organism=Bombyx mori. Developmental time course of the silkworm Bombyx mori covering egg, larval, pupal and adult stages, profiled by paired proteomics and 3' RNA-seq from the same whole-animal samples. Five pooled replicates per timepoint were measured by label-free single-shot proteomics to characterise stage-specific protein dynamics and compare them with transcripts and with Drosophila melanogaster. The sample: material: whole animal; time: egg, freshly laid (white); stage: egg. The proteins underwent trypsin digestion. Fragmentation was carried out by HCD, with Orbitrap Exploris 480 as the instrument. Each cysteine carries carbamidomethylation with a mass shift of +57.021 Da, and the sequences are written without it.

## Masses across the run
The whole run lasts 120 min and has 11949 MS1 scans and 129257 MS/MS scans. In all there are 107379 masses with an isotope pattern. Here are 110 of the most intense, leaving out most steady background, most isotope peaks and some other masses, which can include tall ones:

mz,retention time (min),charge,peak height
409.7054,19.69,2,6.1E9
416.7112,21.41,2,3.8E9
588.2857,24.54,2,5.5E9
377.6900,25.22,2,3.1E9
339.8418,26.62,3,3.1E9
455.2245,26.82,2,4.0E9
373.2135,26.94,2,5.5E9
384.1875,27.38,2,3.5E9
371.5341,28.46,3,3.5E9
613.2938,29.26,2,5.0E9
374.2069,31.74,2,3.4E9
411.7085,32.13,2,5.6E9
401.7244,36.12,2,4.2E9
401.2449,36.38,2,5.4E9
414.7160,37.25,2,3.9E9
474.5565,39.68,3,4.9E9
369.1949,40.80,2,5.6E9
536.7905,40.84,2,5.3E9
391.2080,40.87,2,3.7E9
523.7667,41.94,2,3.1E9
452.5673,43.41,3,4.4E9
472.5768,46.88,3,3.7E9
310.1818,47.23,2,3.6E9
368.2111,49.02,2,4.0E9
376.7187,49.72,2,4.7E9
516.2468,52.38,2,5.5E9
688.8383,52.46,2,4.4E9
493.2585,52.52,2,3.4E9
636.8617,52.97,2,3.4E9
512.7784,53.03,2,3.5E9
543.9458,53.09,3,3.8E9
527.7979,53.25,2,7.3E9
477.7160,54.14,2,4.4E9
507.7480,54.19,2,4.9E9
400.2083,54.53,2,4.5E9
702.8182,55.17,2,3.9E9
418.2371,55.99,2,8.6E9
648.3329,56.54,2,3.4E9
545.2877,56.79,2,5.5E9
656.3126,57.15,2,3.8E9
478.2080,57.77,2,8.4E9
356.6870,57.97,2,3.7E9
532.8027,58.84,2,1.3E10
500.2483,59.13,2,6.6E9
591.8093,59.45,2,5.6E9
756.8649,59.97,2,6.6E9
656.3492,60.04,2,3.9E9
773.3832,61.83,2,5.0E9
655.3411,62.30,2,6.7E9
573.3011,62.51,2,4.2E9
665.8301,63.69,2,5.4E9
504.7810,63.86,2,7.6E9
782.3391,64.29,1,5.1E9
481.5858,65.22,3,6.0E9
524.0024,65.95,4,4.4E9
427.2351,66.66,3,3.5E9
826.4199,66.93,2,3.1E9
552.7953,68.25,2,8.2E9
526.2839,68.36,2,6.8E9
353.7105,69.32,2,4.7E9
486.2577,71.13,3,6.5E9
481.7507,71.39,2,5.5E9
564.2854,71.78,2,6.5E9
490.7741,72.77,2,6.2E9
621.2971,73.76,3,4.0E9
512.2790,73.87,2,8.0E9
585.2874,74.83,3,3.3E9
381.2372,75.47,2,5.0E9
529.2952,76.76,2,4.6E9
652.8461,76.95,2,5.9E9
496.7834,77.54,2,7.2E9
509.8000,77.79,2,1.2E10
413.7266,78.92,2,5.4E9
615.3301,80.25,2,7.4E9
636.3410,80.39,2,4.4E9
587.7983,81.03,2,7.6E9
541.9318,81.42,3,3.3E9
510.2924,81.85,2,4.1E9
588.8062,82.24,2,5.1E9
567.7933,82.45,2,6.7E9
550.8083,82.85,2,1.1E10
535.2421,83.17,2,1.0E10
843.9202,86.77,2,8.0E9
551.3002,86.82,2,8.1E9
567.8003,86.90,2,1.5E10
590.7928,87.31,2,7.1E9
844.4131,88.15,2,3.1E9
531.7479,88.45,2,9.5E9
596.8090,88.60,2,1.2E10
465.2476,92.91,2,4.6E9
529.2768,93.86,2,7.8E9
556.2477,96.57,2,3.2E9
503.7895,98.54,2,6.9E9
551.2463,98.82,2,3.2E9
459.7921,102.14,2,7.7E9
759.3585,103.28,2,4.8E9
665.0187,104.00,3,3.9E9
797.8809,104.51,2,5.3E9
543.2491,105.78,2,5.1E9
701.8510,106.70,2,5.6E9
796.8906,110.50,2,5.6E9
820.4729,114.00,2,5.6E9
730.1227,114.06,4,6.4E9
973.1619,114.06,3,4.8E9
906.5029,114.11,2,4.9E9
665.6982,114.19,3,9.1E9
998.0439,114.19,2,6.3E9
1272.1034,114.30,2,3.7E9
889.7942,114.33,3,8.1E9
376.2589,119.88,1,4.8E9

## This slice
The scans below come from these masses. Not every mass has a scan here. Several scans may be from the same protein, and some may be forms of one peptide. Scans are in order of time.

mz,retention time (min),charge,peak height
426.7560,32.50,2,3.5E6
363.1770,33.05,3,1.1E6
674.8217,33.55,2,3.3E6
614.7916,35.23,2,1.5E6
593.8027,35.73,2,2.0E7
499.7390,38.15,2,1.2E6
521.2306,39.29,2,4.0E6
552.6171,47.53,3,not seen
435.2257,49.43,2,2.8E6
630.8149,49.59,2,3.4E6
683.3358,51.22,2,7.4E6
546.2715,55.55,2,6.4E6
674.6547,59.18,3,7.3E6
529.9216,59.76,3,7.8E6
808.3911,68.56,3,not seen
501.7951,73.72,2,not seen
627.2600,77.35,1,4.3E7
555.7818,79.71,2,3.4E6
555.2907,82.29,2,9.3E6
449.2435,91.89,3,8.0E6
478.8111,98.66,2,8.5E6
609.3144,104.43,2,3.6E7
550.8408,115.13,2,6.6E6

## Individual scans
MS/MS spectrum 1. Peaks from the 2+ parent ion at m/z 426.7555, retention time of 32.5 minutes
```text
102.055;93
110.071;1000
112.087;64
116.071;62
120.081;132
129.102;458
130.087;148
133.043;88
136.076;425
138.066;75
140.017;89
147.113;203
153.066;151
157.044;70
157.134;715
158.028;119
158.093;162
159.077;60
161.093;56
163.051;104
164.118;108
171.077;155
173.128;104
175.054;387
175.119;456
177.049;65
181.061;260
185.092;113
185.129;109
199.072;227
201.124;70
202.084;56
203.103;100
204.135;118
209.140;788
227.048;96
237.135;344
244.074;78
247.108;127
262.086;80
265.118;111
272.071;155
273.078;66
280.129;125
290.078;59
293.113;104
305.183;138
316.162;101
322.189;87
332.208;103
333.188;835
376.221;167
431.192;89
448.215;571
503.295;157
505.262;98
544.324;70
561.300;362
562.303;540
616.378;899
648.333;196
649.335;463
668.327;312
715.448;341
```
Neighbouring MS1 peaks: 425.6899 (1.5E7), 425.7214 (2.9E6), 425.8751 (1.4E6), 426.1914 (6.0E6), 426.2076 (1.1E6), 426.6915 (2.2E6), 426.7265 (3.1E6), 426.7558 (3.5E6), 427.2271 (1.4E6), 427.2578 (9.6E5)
Best match: HVLAVGTR
Confidence: almost certain, 99%
Fragment annotation: y1 (175.12), y3 (333.19), y5 (503.30), y6 (616.38), y7 (715.45), b2 (237.14), y1-17 (158.09), y3-17 (316.16), b3-18 (332.21), a2 (209.14), H immonium (110.07), R-17 immonium (112.09)

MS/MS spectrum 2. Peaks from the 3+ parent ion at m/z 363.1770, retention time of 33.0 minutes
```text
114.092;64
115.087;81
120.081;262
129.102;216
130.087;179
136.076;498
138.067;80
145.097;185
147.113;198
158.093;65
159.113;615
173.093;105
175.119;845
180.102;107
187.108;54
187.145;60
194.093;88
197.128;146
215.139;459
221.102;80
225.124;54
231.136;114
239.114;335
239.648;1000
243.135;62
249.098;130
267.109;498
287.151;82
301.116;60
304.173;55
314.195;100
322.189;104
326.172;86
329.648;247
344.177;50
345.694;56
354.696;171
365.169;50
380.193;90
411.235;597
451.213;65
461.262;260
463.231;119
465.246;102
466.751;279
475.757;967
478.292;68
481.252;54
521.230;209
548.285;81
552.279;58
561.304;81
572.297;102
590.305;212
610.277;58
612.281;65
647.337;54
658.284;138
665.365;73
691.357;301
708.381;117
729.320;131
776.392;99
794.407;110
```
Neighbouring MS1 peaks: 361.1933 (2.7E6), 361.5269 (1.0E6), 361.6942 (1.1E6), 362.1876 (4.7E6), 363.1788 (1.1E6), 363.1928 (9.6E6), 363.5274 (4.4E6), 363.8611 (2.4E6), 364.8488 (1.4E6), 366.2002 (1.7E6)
Best match: SVTAAHCWR
Confidence: almost certain, 98%
Fragment annotation: y1 (175.12), y3 (521.23), y4 (658.28), y4^2+ (329.65), y5 (729.32), y5^2+ (365.17), y7^2+ (451.21), b2 (187.11), y1-17 (158.09), y2-17 (344.18), a2 (159.11)

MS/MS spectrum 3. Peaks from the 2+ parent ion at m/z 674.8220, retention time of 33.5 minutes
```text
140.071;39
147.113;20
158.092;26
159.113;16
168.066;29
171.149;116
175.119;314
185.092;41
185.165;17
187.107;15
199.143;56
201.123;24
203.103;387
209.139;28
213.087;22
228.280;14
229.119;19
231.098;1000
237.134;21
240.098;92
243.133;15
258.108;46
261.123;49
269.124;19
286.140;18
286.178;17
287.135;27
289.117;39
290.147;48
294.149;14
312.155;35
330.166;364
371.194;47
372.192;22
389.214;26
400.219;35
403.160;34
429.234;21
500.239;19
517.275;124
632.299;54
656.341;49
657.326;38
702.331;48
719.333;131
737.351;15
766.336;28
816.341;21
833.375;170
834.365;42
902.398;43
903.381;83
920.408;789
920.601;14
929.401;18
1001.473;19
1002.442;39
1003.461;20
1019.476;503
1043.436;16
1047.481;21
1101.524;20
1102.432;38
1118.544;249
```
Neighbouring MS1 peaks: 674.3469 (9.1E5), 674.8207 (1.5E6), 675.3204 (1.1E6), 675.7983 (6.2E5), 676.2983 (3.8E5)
Best match: TEVVSNSDQVDR
Confidence: almost certain, 99%
Fragment annotation: y1 (175.12), y2 (290.15), y3 (389.21), y4 (517.28), y5 (632.30), y6 (719.33), y7 (833.38), y8 (920.41), y9 (1019.48), y10 (1118.54), b2 (231.10), b3 (330.17), b4 (429.23), y1-17 (158.09), y3-17 (372.19), y7-17 (816.34), y8-18 (902.40), y8-17 (903.38), y9-18 (1001.47), y9-17 (1002.44), y10-17 (1101.52), b2-18 (213.09), b3-18 (312.16), a2 (203.10), internal-VS-28 (159.11), internal-VV-28 (171.15), internal-VS (187.11), internal-VV (199.14), internal-EV-28 (201.12), internal-EV (229.12), internal-VVS (286.18), internal-VVSN (400.22)

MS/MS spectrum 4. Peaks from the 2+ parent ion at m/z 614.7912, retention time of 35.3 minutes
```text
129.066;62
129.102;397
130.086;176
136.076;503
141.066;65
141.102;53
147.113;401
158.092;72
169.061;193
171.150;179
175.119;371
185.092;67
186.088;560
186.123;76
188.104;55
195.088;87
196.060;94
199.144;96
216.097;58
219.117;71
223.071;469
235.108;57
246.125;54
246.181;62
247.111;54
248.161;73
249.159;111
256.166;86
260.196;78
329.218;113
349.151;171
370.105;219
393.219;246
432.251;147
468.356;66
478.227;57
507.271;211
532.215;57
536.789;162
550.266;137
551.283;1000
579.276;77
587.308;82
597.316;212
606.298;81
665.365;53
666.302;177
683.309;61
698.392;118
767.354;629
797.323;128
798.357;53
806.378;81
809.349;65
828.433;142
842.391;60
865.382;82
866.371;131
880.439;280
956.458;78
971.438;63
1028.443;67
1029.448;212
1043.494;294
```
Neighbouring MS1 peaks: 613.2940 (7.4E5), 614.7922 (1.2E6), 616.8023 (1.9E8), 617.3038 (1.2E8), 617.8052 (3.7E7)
Best match: GQYITSTSTDR
Confidence: highly likely, 95%
Fragment annotation: y1 (175.12), y4 (478.23), y5 (579.28), y6 (666.30), y7 (767.35), y8 (880.44), y9 (1043.49), b2 (186.09), b3 (349.15), b2-17 (169.06), a2 (158.09), Y immonium (136.08)

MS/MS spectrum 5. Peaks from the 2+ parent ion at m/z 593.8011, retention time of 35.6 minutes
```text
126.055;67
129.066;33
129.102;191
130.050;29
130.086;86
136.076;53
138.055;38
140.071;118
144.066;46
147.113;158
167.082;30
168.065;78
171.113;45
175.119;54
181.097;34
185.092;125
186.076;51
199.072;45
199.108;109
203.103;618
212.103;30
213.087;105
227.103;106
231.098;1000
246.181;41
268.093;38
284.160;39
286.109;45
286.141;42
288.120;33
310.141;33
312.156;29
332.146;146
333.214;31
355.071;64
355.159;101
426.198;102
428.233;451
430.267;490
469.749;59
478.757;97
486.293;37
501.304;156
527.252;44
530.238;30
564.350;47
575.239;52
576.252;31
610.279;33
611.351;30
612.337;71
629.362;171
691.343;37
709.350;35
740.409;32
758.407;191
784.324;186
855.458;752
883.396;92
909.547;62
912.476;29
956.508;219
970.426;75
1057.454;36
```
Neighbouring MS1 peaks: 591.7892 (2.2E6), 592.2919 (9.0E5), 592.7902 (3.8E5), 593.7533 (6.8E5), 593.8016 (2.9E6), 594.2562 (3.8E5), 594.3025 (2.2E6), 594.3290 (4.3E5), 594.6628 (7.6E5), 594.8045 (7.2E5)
Best match: TETPEQAPSVK
Confidence: almost certain, 99%
Fragment annotation: y1 (147.11), y2 (246.18), y3 (333.21), y4 (430.27), y5 (501.30), y6 (629.36), y7 (758.41), y8 (855.46), y8^2+ (428.23), y9 (956.51), y9^2+ (478.76), b2 (231.10), b3 (332.15), y1-18 (129.10), y1-17 (130.09), y6-18 (611.35), y6-17 (612.34), y9-18^2+ (469.75), b2-18 (213.09), a2 (203.10), internal-PS-18 (167.08), internal-TP-28 (171.11), internal-TP-18 (181.10), internal-PS (185.09), internal-TP (199.11), internal-PE (227.10), internal-PSV (284.16), internal-PEQ (355.16), internal-PEQA (426.20)

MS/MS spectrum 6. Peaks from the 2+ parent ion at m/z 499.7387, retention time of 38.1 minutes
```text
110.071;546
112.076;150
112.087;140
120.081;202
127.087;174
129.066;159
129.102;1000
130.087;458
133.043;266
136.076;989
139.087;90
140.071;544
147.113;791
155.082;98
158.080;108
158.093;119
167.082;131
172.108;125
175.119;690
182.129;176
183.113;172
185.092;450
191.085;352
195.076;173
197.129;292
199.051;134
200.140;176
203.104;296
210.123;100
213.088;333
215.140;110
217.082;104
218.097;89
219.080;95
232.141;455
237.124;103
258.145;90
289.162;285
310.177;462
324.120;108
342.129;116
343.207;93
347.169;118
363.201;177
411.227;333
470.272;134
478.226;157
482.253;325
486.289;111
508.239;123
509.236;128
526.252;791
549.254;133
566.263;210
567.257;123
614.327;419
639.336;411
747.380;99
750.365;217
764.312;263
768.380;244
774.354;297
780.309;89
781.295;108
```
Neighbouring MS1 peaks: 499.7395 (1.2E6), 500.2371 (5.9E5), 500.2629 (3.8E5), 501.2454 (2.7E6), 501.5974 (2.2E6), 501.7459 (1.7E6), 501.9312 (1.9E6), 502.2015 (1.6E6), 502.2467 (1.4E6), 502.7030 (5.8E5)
Best match: ETEIDTYK
Confidence: almost certain, 99%
Fragment annotation: y1 (147.11), y2 (310.18), y3 (411.23), y4 (526.25), y5 (639.34), y6 (768.38), y1-18 (129.10), y1-17 (130.09), y4-18 (508.24), y6-18 (750.37), b2-18 (213.09), b3-18 (342.13), a2 (203.10), Y immonium (136.08)

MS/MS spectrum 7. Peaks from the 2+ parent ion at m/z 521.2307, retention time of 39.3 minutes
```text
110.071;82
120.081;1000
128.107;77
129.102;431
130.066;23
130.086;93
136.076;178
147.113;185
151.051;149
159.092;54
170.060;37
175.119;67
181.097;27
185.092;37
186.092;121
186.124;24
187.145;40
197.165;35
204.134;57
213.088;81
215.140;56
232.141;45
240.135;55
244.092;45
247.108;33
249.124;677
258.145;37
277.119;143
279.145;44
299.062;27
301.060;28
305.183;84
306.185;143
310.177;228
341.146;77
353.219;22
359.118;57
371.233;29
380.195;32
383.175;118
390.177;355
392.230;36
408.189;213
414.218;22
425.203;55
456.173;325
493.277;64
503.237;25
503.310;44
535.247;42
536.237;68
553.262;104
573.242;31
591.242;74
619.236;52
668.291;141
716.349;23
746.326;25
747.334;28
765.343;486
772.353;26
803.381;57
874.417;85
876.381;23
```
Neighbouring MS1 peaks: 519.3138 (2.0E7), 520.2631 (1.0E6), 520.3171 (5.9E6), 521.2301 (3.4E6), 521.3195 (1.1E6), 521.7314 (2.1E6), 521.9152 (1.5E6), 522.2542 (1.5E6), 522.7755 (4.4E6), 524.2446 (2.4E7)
Best match: FEPDQDYK
Confidence: almost certain, 99%
Fragment annotation: y1 (147.11), y2 (310.18), y3 (425.20), y4 (553.26), y5 (668.29), y6 (765.34), y6^2+ (383.18), b2 (277.12), y1-18 (129.10), y1-17 (130.09), y4-18 (535.25), y4-17 (536.24), y6-18 (747.33), y7-18 (876.38), a2 (249.12), internal-PD-28 (185.09), internal-PD (213.09), internal-DQ (244.09), internal-PDQ (341.15), internal-DQD (359.12), internal-PDQD (456.17), internal-PDQDY (619.24), F immonium (120.08), Y immonium (136.08)

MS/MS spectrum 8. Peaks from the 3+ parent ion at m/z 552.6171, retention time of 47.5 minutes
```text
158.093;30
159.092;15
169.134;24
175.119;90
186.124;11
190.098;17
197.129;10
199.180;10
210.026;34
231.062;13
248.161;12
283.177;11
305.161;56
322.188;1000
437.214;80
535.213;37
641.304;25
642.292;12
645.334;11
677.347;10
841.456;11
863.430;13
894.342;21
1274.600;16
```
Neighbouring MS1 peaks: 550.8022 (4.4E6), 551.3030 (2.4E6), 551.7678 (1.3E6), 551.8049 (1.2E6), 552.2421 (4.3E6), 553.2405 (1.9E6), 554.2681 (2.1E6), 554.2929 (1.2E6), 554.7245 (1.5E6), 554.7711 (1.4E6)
Best match: VPGKPNAEWNSEVTK
Confidence: highly likely, 90%
Fragment annotation: y2 (248.16), y6 (677.35), y7 (863.43), y11 (1274.60), b2 (197.13), a2 (169.13), W immonium (159.09)

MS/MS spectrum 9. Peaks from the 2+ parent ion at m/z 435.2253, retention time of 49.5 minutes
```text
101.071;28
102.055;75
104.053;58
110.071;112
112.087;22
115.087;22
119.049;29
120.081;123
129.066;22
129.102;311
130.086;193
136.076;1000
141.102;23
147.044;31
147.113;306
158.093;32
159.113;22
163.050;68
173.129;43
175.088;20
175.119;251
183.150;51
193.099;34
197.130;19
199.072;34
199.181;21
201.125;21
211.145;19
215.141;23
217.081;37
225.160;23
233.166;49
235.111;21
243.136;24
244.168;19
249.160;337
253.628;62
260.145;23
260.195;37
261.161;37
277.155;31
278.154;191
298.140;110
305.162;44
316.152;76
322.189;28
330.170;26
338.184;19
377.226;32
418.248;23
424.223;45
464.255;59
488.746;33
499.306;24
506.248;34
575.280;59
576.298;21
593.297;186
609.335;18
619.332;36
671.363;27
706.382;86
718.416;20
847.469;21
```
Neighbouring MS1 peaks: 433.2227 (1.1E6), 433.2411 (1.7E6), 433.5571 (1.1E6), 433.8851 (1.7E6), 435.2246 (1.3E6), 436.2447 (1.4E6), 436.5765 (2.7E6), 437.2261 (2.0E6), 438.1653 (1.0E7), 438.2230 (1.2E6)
Best match: YIESVMK
Confidence: almost certain, 99%
Fragment annotation: y1 (147.11), y2 (278.15), y3 (377.23), y4 (464.26), y5 (593.30), y6 (706.38), b2 (277.16), y1-18 (129.10), y1-17 (130.09), y2-18 (260.15), a2 (249.16), internal-ES-18 (199.07), internal-IE-28 (215.14), internal-ES (217.08), internal-IE (243.14), internal-ESV-18 (298.14), internal-ESV (316.15), E immonium (102.06), M immonium (104.05), Y immonium (136.08)

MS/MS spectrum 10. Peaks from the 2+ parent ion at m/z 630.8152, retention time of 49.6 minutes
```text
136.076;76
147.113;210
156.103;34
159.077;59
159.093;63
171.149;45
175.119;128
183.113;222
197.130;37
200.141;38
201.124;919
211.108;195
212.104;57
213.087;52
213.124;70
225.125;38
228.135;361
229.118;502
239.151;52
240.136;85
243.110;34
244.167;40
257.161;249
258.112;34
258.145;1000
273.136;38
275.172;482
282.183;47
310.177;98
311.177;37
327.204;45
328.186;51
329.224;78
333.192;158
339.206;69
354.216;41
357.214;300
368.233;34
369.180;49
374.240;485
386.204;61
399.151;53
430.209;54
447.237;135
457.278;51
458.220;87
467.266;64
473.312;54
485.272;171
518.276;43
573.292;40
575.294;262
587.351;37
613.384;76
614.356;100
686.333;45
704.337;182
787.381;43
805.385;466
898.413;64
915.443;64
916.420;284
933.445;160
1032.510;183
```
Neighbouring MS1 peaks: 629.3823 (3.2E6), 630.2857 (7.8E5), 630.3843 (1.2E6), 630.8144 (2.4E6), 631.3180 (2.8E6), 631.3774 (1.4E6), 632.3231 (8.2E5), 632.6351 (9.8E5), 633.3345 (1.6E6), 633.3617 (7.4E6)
Best match: EVVQTEGANWK
Confidence: almost certain, 99%
Fragment annotation: y1 (147.11), y2 (333.19), y3 (447.24), y4 (518.28), y5 (575.29), y6 (704.34), y7 (805.39), y8 (933.45), y9 (1032.51), b2 (229.12), b3 (328.19), b6 (686.33), y3-17 (430.21), y7-18 (787.38), y8-18 (915.44), y8-17 (916.42), y8-18^2+ (458.22), b2-18 (211.11), b3-18 (310.18), a2 (201.12), internal-VQ-28 (200.14), internal-VQ (228.14), internal-GAN (243.11), internal-VVQ (327.20), W immonium (159.09)

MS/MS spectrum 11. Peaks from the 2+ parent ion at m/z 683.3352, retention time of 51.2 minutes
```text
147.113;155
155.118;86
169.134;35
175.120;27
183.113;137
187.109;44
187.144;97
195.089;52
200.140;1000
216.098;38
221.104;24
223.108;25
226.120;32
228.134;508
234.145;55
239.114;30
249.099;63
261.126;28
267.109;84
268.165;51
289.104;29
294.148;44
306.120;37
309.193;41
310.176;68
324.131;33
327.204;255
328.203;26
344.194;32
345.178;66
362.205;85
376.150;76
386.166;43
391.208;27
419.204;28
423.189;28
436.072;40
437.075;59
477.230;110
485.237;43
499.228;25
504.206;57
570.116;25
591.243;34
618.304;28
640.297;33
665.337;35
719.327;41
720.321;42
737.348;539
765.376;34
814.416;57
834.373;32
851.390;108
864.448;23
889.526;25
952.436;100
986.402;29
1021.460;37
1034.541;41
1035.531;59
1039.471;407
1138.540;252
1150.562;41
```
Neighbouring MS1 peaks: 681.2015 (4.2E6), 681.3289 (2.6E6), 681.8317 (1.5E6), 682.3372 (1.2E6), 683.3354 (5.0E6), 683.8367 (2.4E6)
Best match: NLVSTNPYDQSK
Confidence: almost certain, 99%
Fragment annotation: y1 (147.11), y2 (234.15), y3 (362.21), y4 (477.23), y5 (640.30), y6 (737.35), y7 (851.39), y8 (952.44), y9 (1039.47), y10 (1138.54), b2 (228.13), b3 (327.20), y3-18 (344.19), y3-17 (345.18), y6-17 (720.32), y9-18 (1021.46), b3-18 (309.19), b3-17 (310.18), a2 (200.14), internal-VS (187.11), internal-TN (216.10), internal-PY (261.13), internal-PYD (376.15), internal-PYDQS (591.24)

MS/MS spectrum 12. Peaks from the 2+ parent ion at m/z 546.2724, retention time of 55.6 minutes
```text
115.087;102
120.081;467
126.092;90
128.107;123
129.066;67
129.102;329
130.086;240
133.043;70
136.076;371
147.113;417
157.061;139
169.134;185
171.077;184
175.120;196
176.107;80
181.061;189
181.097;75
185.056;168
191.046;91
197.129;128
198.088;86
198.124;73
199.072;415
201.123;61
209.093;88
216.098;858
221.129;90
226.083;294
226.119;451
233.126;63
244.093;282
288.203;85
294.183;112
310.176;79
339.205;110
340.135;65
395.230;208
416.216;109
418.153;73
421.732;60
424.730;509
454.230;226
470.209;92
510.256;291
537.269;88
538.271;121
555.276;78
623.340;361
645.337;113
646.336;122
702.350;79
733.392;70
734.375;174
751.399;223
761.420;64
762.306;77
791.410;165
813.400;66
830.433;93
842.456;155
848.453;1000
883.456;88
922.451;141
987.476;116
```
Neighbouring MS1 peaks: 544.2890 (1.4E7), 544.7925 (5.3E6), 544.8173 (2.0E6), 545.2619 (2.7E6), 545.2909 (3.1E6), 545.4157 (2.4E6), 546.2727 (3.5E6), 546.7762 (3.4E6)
Best match: NEPQIDTFK
Confidence: almost certain, 99%
Fragment annotation: y1 (147.11), y2 (294.18), y3 (395.23), y4 (510.26), y5 (623.34), y6 (751.40), y7 (848.45), y7^2+ (424.73), b2 (244.09), y1-18 (129.10), y1-17 (130.09), y6-18 (733.39), y6-17 (734.38), y7-17^2+ (416.22), b2-18 (226.08), a2 (216.10), parent-18^2+ (537.27), internal-PQ-28 (198.12), internal-PQ (226.12), internal-PQI (339.21), internal-PQID (454.23), internal-PQIDT (555.28), internal-PQIDTF (702.35), F immonium (120.08)

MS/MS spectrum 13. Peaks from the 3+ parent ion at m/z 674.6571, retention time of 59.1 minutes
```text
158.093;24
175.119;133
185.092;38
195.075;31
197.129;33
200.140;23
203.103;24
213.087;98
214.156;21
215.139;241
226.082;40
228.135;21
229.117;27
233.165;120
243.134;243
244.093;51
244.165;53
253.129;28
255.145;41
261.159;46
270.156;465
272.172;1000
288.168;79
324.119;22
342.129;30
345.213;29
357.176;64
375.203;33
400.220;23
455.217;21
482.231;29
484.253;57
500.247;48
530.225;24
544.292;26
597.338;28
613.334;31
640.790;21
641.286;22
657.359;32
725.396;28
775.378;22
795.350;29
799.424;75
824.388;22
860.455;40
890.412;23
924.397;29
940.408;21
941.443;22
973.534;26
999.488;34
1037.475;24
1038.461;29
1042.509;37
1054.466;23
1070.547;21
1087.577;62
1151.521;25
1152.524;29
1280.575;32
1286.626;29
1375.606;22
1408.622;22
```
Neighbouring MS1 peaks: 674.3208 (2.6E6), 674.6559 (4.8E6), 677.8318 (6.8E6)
Best match: ETEIDTYKNEPEIDTPK
Confidence: highly likely, 90%
Fragment annotation: y2 (244.17), y3 (345.21), y7 (799.42), y7^2+ (400.22), y9 (1042.51), y13^2+ (775.38), b2-18 (213.09), b3-18 (342.13), b4-18 (455.22), a2 (203.10)

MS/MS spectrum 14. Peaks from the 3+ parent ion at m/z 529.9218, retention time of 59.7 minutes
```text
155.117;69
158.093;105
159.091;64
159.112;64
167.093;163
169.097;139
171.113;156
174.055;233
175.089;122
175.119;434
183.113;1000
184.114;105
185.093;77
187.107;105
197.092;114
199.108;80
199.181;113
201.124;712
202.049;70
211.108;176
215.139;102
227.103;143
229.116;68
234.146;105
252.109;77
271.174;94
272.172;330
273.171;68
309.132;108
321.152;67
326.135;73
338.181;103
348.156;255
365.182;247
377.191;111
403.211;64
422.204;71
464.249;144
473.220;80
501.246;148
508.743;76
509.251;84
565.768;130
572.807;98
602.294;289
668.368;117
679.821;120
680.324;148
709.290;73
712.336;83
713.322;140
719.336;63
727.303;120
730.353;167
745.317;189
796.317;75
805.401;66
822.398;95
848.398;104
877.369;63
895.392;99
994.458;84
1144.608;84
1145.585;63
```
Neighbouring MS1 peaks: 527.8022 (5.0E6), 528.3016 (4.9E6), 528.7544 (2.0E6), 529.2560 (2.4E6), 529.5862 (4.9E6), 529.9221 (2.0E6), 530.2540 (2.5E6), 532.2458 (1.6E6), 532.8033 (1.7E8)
Best match: LYHDDTLQTYYR
Confidence: highly likely, 95%
Fragment annotation: y1 (175.12), y2 (338.18), y3 (501.25), y4 (602.29), y5 (730.35), b6 (745.32), y1-17 (158.09), y5-18 (712.34), y5-17 (713.32), b6-18 (727.30)

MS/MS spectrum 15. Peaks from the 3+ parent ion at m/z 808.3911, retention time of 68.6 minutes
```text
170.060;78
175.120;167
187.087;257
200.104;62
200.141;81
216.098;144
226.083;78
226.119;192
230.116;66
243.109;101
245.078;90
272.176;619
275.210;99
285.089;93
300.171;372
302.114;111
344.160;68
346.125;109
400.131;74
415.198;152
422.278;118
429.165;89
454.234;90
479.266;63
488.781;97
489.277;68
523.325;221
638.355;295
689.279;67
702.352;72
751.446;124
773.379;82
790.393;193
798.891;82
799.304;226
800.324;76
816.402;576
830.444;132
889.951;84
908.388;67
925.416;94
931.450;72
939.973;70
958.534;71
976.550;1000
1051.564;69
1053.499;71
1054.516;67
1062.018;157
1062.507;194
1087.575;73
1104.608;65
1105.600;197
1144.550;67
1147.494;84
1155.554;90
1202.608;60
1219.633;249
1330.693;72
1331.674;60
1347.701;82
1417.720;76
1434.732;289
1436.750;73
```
Best match: IWDETTN[+0.9840]QSKNEPQIDTFKK
Confidence: more likely than not, 70%
Runners-up: IWDETTNQ[+0.9840]SKNEPQIDTFKK [less likely, 15%]
These differ only in where the modification sits.
Fragment annotation, taking the likeliest candidate: y2 (275.21), y3 (422.28), y4 (523.33), y5 (638.36), y6 (751.45), y8 (976.55), y8^2+ (488.78), y9 (1105.60), y10 (1219.63), y15^2+ (889.95), y18^2+ (1062.51), y19^2+ (1155.55), b2 (300.17), b3 (415.20), y8-18 (958.53), y9-18 (1087.58), y10-17 (1202.61), y11-17 (1330.69), y12-17 (1417.72), y18-18^2+ (1053.50), a2 (272.18), internal-QS (216.10), internal-PQ (226.12), internal-DE (245.08), internal-WD (302.11), internal-DET (346.13), internal-PQID (454.23), internal-PQIDTF (702.35)

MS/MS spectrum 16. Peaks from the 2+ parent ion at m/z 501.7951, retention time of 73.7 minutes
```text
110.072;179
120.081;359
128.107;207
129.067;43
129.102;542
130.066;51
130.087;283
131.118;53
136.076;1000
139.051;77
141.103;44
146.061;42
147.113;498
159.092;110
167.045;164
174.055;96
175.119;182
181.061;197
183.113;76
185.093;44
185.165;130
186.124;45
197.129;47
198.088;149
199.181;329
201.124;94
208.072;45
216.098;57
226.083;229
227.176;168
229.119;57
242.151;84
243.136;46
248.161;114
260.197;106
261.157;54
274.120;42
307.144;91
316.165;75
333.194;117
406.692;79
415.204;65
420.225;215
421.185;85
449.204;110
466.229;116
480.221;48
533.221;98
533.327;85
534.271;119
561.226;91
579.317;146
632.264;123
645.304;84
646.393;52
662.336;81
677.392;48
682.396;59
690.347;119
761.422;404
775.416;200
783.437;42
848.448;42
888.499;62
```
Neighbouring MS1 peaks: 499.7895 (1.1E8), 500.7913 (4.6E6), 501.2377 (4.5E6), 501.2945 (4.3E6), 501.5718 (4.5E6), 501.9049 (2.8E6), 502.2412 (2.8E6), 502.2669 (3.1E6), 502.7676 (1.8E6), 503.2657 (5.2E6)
Best match: ILLQLNCK at M+1
Confidence: almost certain, 99%
Fragment annotation: y1 (147.11), y2 (307.14), y3 (421.19), y4 (534.27), y5 (662.34), y6 (775.42), y7 (888.50), b2 (227.18), y1-18 (129.10), y1-17 (130.09), y5-17 (645.30), a2 (199.18)

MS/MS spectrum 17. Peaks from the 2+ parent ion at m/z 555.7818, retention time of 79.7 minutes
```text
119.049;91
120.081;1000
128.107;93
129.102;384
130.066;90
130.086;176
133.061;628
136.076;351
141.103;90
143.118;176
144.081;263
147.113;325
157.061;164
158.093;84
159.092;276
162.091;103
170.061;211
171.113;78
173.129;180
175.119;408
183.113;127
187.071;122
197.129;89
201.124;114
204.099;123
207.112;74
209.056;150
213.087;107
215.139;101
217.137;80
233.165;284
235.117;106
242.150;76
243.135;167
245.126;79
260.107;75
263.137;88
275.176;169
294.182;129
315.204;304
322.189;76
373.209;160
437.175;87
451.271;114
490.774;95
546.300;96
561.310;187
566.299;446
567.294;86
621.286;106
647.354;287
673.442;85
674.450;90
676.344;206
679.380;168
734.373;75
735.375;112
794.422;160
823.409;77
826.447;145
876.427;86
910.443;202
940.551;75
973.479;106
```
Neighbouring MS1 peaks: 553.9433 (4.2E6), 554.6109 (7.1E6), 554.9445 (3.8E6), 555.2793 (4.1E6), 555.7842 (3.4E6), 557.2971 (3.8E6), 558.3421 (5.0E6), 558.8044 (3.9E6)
Best match: VTSFN[+0.9840]SWIR
Confidence: almost certain, 99%
Fragment annotation: y1 (175.12), y4 (561.31), y5 (676.34), y6 (823.41), y7 (910.44), b2 (201.12), y1-17 (158.09), b2-18 (183.11), a2 (173.13), F immonium (120.08), W immonium (159.09)

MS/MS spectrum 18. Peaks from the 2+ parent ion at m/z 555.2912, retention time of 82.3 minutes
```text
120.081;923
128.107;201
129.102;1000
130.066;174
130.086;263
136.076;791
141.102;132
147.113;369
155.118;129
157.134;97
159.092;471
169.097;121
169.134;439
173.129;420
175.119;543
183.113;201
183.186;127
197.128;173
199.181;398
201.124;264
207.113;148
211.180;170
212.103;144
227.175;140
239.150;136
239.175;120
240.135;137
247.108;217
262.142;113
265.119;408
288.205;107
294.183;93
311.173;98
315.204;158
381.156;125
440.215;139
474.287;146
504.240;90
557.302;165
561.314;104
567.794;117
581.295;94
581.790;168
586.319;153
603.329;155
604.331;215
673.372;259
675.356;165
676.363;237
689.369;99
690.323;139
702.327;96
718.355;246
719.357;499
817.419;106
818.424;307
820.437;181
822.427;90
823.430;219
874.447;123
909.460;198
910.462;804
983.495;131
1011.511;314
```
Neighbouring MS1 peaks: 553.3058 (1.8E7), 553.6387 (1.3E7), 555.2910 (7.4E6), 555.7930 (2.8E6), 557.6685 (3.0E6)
Relative to scan 17, the neutral mass is about 0.98 Da lighter. Recurring here: scan 17's b2, y1 and y4. Moved by the same mass: that scan's y5 to 675.36, y6 to 822.43, y7 to 909.46.
Best match: VTSFNSWIR
Confidence: almost certain, 99%
Fragment annotation: y1 (175.12), y2 (288.21), y3 (474.29), y4 (561.31), y5 (675.36), y6 (822.43), y7 (909.46), b2 (201.12), b2-18 (183.11), a2 (173.13), F immonium (120.08), W immonium (159.09)

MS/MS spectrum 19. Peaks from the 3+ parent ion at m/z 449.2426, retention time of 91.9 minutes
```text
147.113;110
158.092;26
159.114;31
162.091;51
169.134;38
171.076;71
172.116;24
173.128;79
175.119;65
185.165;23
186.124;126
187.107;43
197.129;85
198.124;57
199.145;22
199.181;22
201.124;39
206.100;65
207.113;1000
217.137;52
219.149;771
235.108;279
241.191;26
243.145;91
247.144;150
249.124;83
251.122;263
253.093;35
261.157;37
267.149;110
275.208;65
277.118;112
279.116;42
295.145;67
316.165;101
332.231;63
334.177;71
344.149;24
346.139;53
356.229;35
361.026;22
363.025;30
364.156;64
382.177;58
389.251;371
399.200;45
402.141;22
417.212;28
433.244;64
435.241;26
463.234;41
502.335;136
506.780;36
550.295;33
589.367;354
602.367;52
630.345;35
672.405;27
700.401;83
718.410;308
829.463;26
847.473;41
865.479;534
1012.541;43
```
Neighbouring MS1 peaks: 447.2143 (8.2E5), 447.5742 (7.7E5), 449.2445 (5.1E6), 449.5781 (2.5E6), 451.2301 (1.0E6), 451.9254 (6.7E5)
Best match: FVSFFESLGGKK
Confidence: almost certain, 99%
Fragment annotation: y1 (147.11), y2 (275.21), y3 (332.23), y4 (389.25), y5 (502.34), y6 (589.37), y7 (718.41), y8 (865.48), y8^2+ (433.24), y9 (1012.54), y9^2+ (506.78), y10^2+ (550.30), b2 (247.14), b3 (334.18), y7-18 (700.40), y8-18 (847.47), b3-18 (316.17), b4-18 (463.23), a2 (219.15), internal-VS-28 (159.11), internal-SL-28 (173.13), internal-GK (186.12), internal-VS (187.11), internal-SL (201.12), internal-SF-28 (207.11), internal-SF (235.11), internal-GGK (243.15), internal-FE-28 (249.12), internal-FF-28 (267.15), internal-FE (277.12), internal-FF (295.15), internal-LGGK (356.23), internal-SFF (382.18)

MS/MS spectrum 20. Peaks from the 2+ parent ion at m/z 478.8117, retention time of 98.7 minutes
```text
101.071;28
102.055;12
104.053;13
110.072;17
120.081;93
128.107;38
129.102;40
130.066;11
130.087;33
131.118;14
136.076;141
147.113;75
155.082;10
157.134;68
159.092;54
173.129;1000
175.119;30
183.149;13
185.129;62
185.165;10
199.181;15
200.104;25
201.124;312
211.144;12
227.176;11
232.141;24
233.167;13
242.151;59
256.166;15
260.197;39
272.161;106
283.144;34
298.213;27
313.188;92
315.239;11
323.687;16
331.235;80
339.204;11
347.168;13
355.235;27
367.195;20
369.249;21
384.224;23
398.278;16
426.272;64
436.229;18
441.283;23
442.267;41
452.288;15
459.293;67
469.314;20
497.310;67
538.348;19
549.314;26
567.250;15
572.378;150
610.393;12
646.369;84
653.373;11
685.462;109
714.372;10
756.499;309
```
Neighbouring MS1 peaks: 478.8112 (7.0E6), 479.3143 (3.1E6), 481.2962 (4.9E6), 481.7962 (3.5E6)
Best match: SLALLQALK
Confidence: almost certain, 99%
Fragment annotation: y1 (147.11), y2 (260.20), y3 (331.24), y4 (459.29), y5 (572.38), y6 (685.46), y7 (756.50), b2 (201.12), b3 (272.16), y1-18 (129.10), y1-17 (130.09), y4-18 (441.28), y4-17 (442.27), a2 (173.13), internal-LA-28 (157.13), internal-LA (185.13), internal-LL-28 (199.18), internal-QA (200.10), internal-LL (227.18), internal-LQ (242.15), internal-LAL (298.21), internal-LQA (313.19), internal-LLQ (355.24), internal-ALLQ (426.27), Q immonium (101.07)

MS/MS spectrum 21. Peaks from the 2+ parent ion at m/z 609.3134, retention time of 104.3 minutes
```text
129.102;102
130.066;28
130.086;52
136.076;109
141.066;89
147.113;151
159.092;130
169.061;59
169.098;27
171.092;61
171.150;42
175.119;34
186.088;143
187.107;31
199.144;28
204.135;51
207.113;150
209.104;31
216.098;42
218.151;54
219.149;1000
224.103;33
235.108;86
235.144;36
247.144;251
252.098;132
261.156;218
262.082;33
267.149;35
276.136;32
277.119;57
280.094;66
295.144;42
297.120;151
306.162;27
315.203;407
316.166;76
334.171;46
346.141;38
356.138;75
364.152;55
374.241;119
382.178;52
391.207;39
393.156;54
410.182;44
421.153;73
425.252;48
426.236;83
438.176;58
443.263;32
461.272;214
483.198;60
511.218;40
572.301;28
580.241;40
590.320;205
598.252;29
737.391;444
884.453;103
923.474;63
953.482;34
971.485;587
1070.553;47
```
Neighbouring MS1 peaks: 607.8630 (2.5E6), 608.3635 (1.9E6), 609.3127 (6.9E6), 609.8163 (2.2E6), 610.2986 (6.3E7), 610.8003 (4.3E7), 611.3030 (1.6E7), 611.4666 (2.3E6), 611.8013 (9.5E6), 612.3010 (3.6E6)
Against scan 19, the neutral mass is about 128.09 Da lighter. The peaks in common include scan 19's b2 and y1. Moved by the same mass: scan 19's y3 to 204.14 (y2 here), y4 to 261.16 (y3 here), y5 to 374.24 (y4 here), y6 to 461.27 (y5 here), y7 to 590.32 (y6 here).
Best match: FVSFFESLGGK
Confidence: almost certain, 99%
Fragment annotation: y1 (147.11), y2 (204.14), y3 (261.16), y4 (374.24), y5 (461.27), y6 (590.32), y7 (737.39), y8 (884.45), y9 (971.49), y10 (1070.55), b2 (247.14), y1-18 (129.10), y1-17 (130.09), y2-17 (187.11), y5-18 (443.26), y6-18 (572.30), y9-18 (953.48), b3-18 (316.17), a2 (219.15), internal-SF-28 (207.11), internal-SF (235.11), internal-FF-28 (267.15), internal-FE (277.12), internal-FF (295.14), internal-FES-18 (346.14), internal-FES (364.15), internal-SFF (382.18), internal-SFFE (511.22)

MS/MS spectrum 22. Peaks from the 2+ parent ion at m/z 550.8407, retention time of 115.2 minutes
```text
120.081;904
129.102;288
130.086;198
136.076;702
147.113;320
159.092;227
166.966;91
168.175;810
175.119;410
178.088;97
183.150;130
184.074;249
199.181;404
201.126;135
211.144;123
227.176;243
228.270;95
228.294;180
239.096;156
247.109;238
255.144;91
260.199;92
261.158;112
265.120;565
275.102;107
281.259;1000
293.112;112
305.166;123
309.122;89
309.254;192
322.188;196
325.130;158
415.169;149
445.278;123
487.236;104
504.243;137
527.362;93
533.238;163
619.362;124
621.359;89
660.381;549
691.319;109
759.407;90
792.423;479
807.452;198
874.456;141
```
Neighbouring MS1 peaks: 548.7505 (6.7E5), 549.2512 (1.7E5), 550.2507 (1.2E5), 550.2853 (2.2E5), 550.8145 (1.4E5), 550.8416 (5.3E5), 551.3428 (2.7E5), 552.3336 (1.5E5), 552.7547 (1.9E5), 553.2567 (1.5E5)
Best match: unidentified

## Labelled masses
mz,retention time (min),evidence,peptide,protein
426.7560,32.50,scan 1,HVLAVGTR,CAF1B/HIR1 beta-propeller domain-containing protein (A0A8R2AN29)
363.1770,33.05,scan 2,SVTAAHCWR,Peptidase S1 domain-containing protein (A0A8R2R116)
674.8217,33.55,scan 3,TEVVSNSDQVDR,Bmcce-5bl
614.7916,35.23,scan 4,GQYITSTSTDR,CAF1B/HIR1 beta-propeller domain-containing protein (A0A8R2AN29)
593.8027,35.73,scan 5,TETPEQAPSVK,Bmcce-5bl
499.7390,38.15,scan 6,ETEIDTYK,Bmcce-5bl
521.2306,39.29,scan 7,FEPDQDYK,AGO3
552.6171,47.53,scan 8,VPGKPNAEWNSEVTK,AGO3
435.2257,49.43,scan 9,YIESVMK,AGO3
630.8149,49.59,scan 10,EVVQTEGANWK,AGO3
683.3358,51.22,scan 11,NLVSTNPYDQSK,AGO3
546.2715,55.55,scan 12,NEPQIDTFK,Bmcce-5bl
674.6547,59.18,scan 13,ETEIDTYKNEPEIDTPK,Bmcce-5bl
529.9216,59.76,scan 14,LYHDDTLQTYYR,CAF1B/HIR1 beta-propeller domain-containing protein (A0A8R2AN29)
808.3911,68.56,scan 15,IWDETTN[+0.9840]QSKNEPQIDTFKK (uncertain),"Bmcce-5bl, if the peptide is right"
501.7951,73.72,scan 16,ILLQLNCK at M+1,AGO3
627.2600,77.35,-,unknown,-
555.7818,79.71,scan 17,VTSFN[+0.9840]SWIR,Peptidase S1 domain-containing protein (A0A8R2R116)
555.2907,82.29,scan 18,VTSFNSWIR,Peptidase S1 domain-containing protein (A0A8R2R116)
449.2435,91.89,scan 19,FVSFFESLGGKK,Bmcce-5bl
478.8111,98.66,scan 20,SLALLQALK,AGO3
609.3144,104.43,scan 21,FVSFFESLGGK,Bmcce-5bl
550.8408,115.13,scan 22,unknown,-

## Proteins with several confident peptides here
- Scans 1, 4 and 14: 3 peptides of CAF1B/HIR1 beta-propeller domain-containing protein (A0A8R2AN29). These scans cover residues 179-189, 225-236 and 318-325 of its 563 residues.
- Scans 2, 17 and 18: 2 peptides of Peptidase S1 domain-containing protein (A0A8R2R116). These scans cover residues 181-189 and 364-372 of its 375 residues.
- Scans 3, 5, 6, 12, 13, 19 and 21: 7 peptides of Carboxyl/cholinesterase 5BL (Bmcce-5bl, D2KWC4). These scans cover residues 551-559, 579-595, 624-635, 663-673 and 745-756 of its 756 residues. Scan 15 may belong here too.
- Scans 7, 8, 9, 10, 11, 16 and 20: 7 peptides of Piwi-like protein Ago3 (AGO3, A9ZSZ2). These scans cover residues 11-19, 199-206, 242-253, 346-356, 488-494, 534-548 and 669-676 of its 926 residues.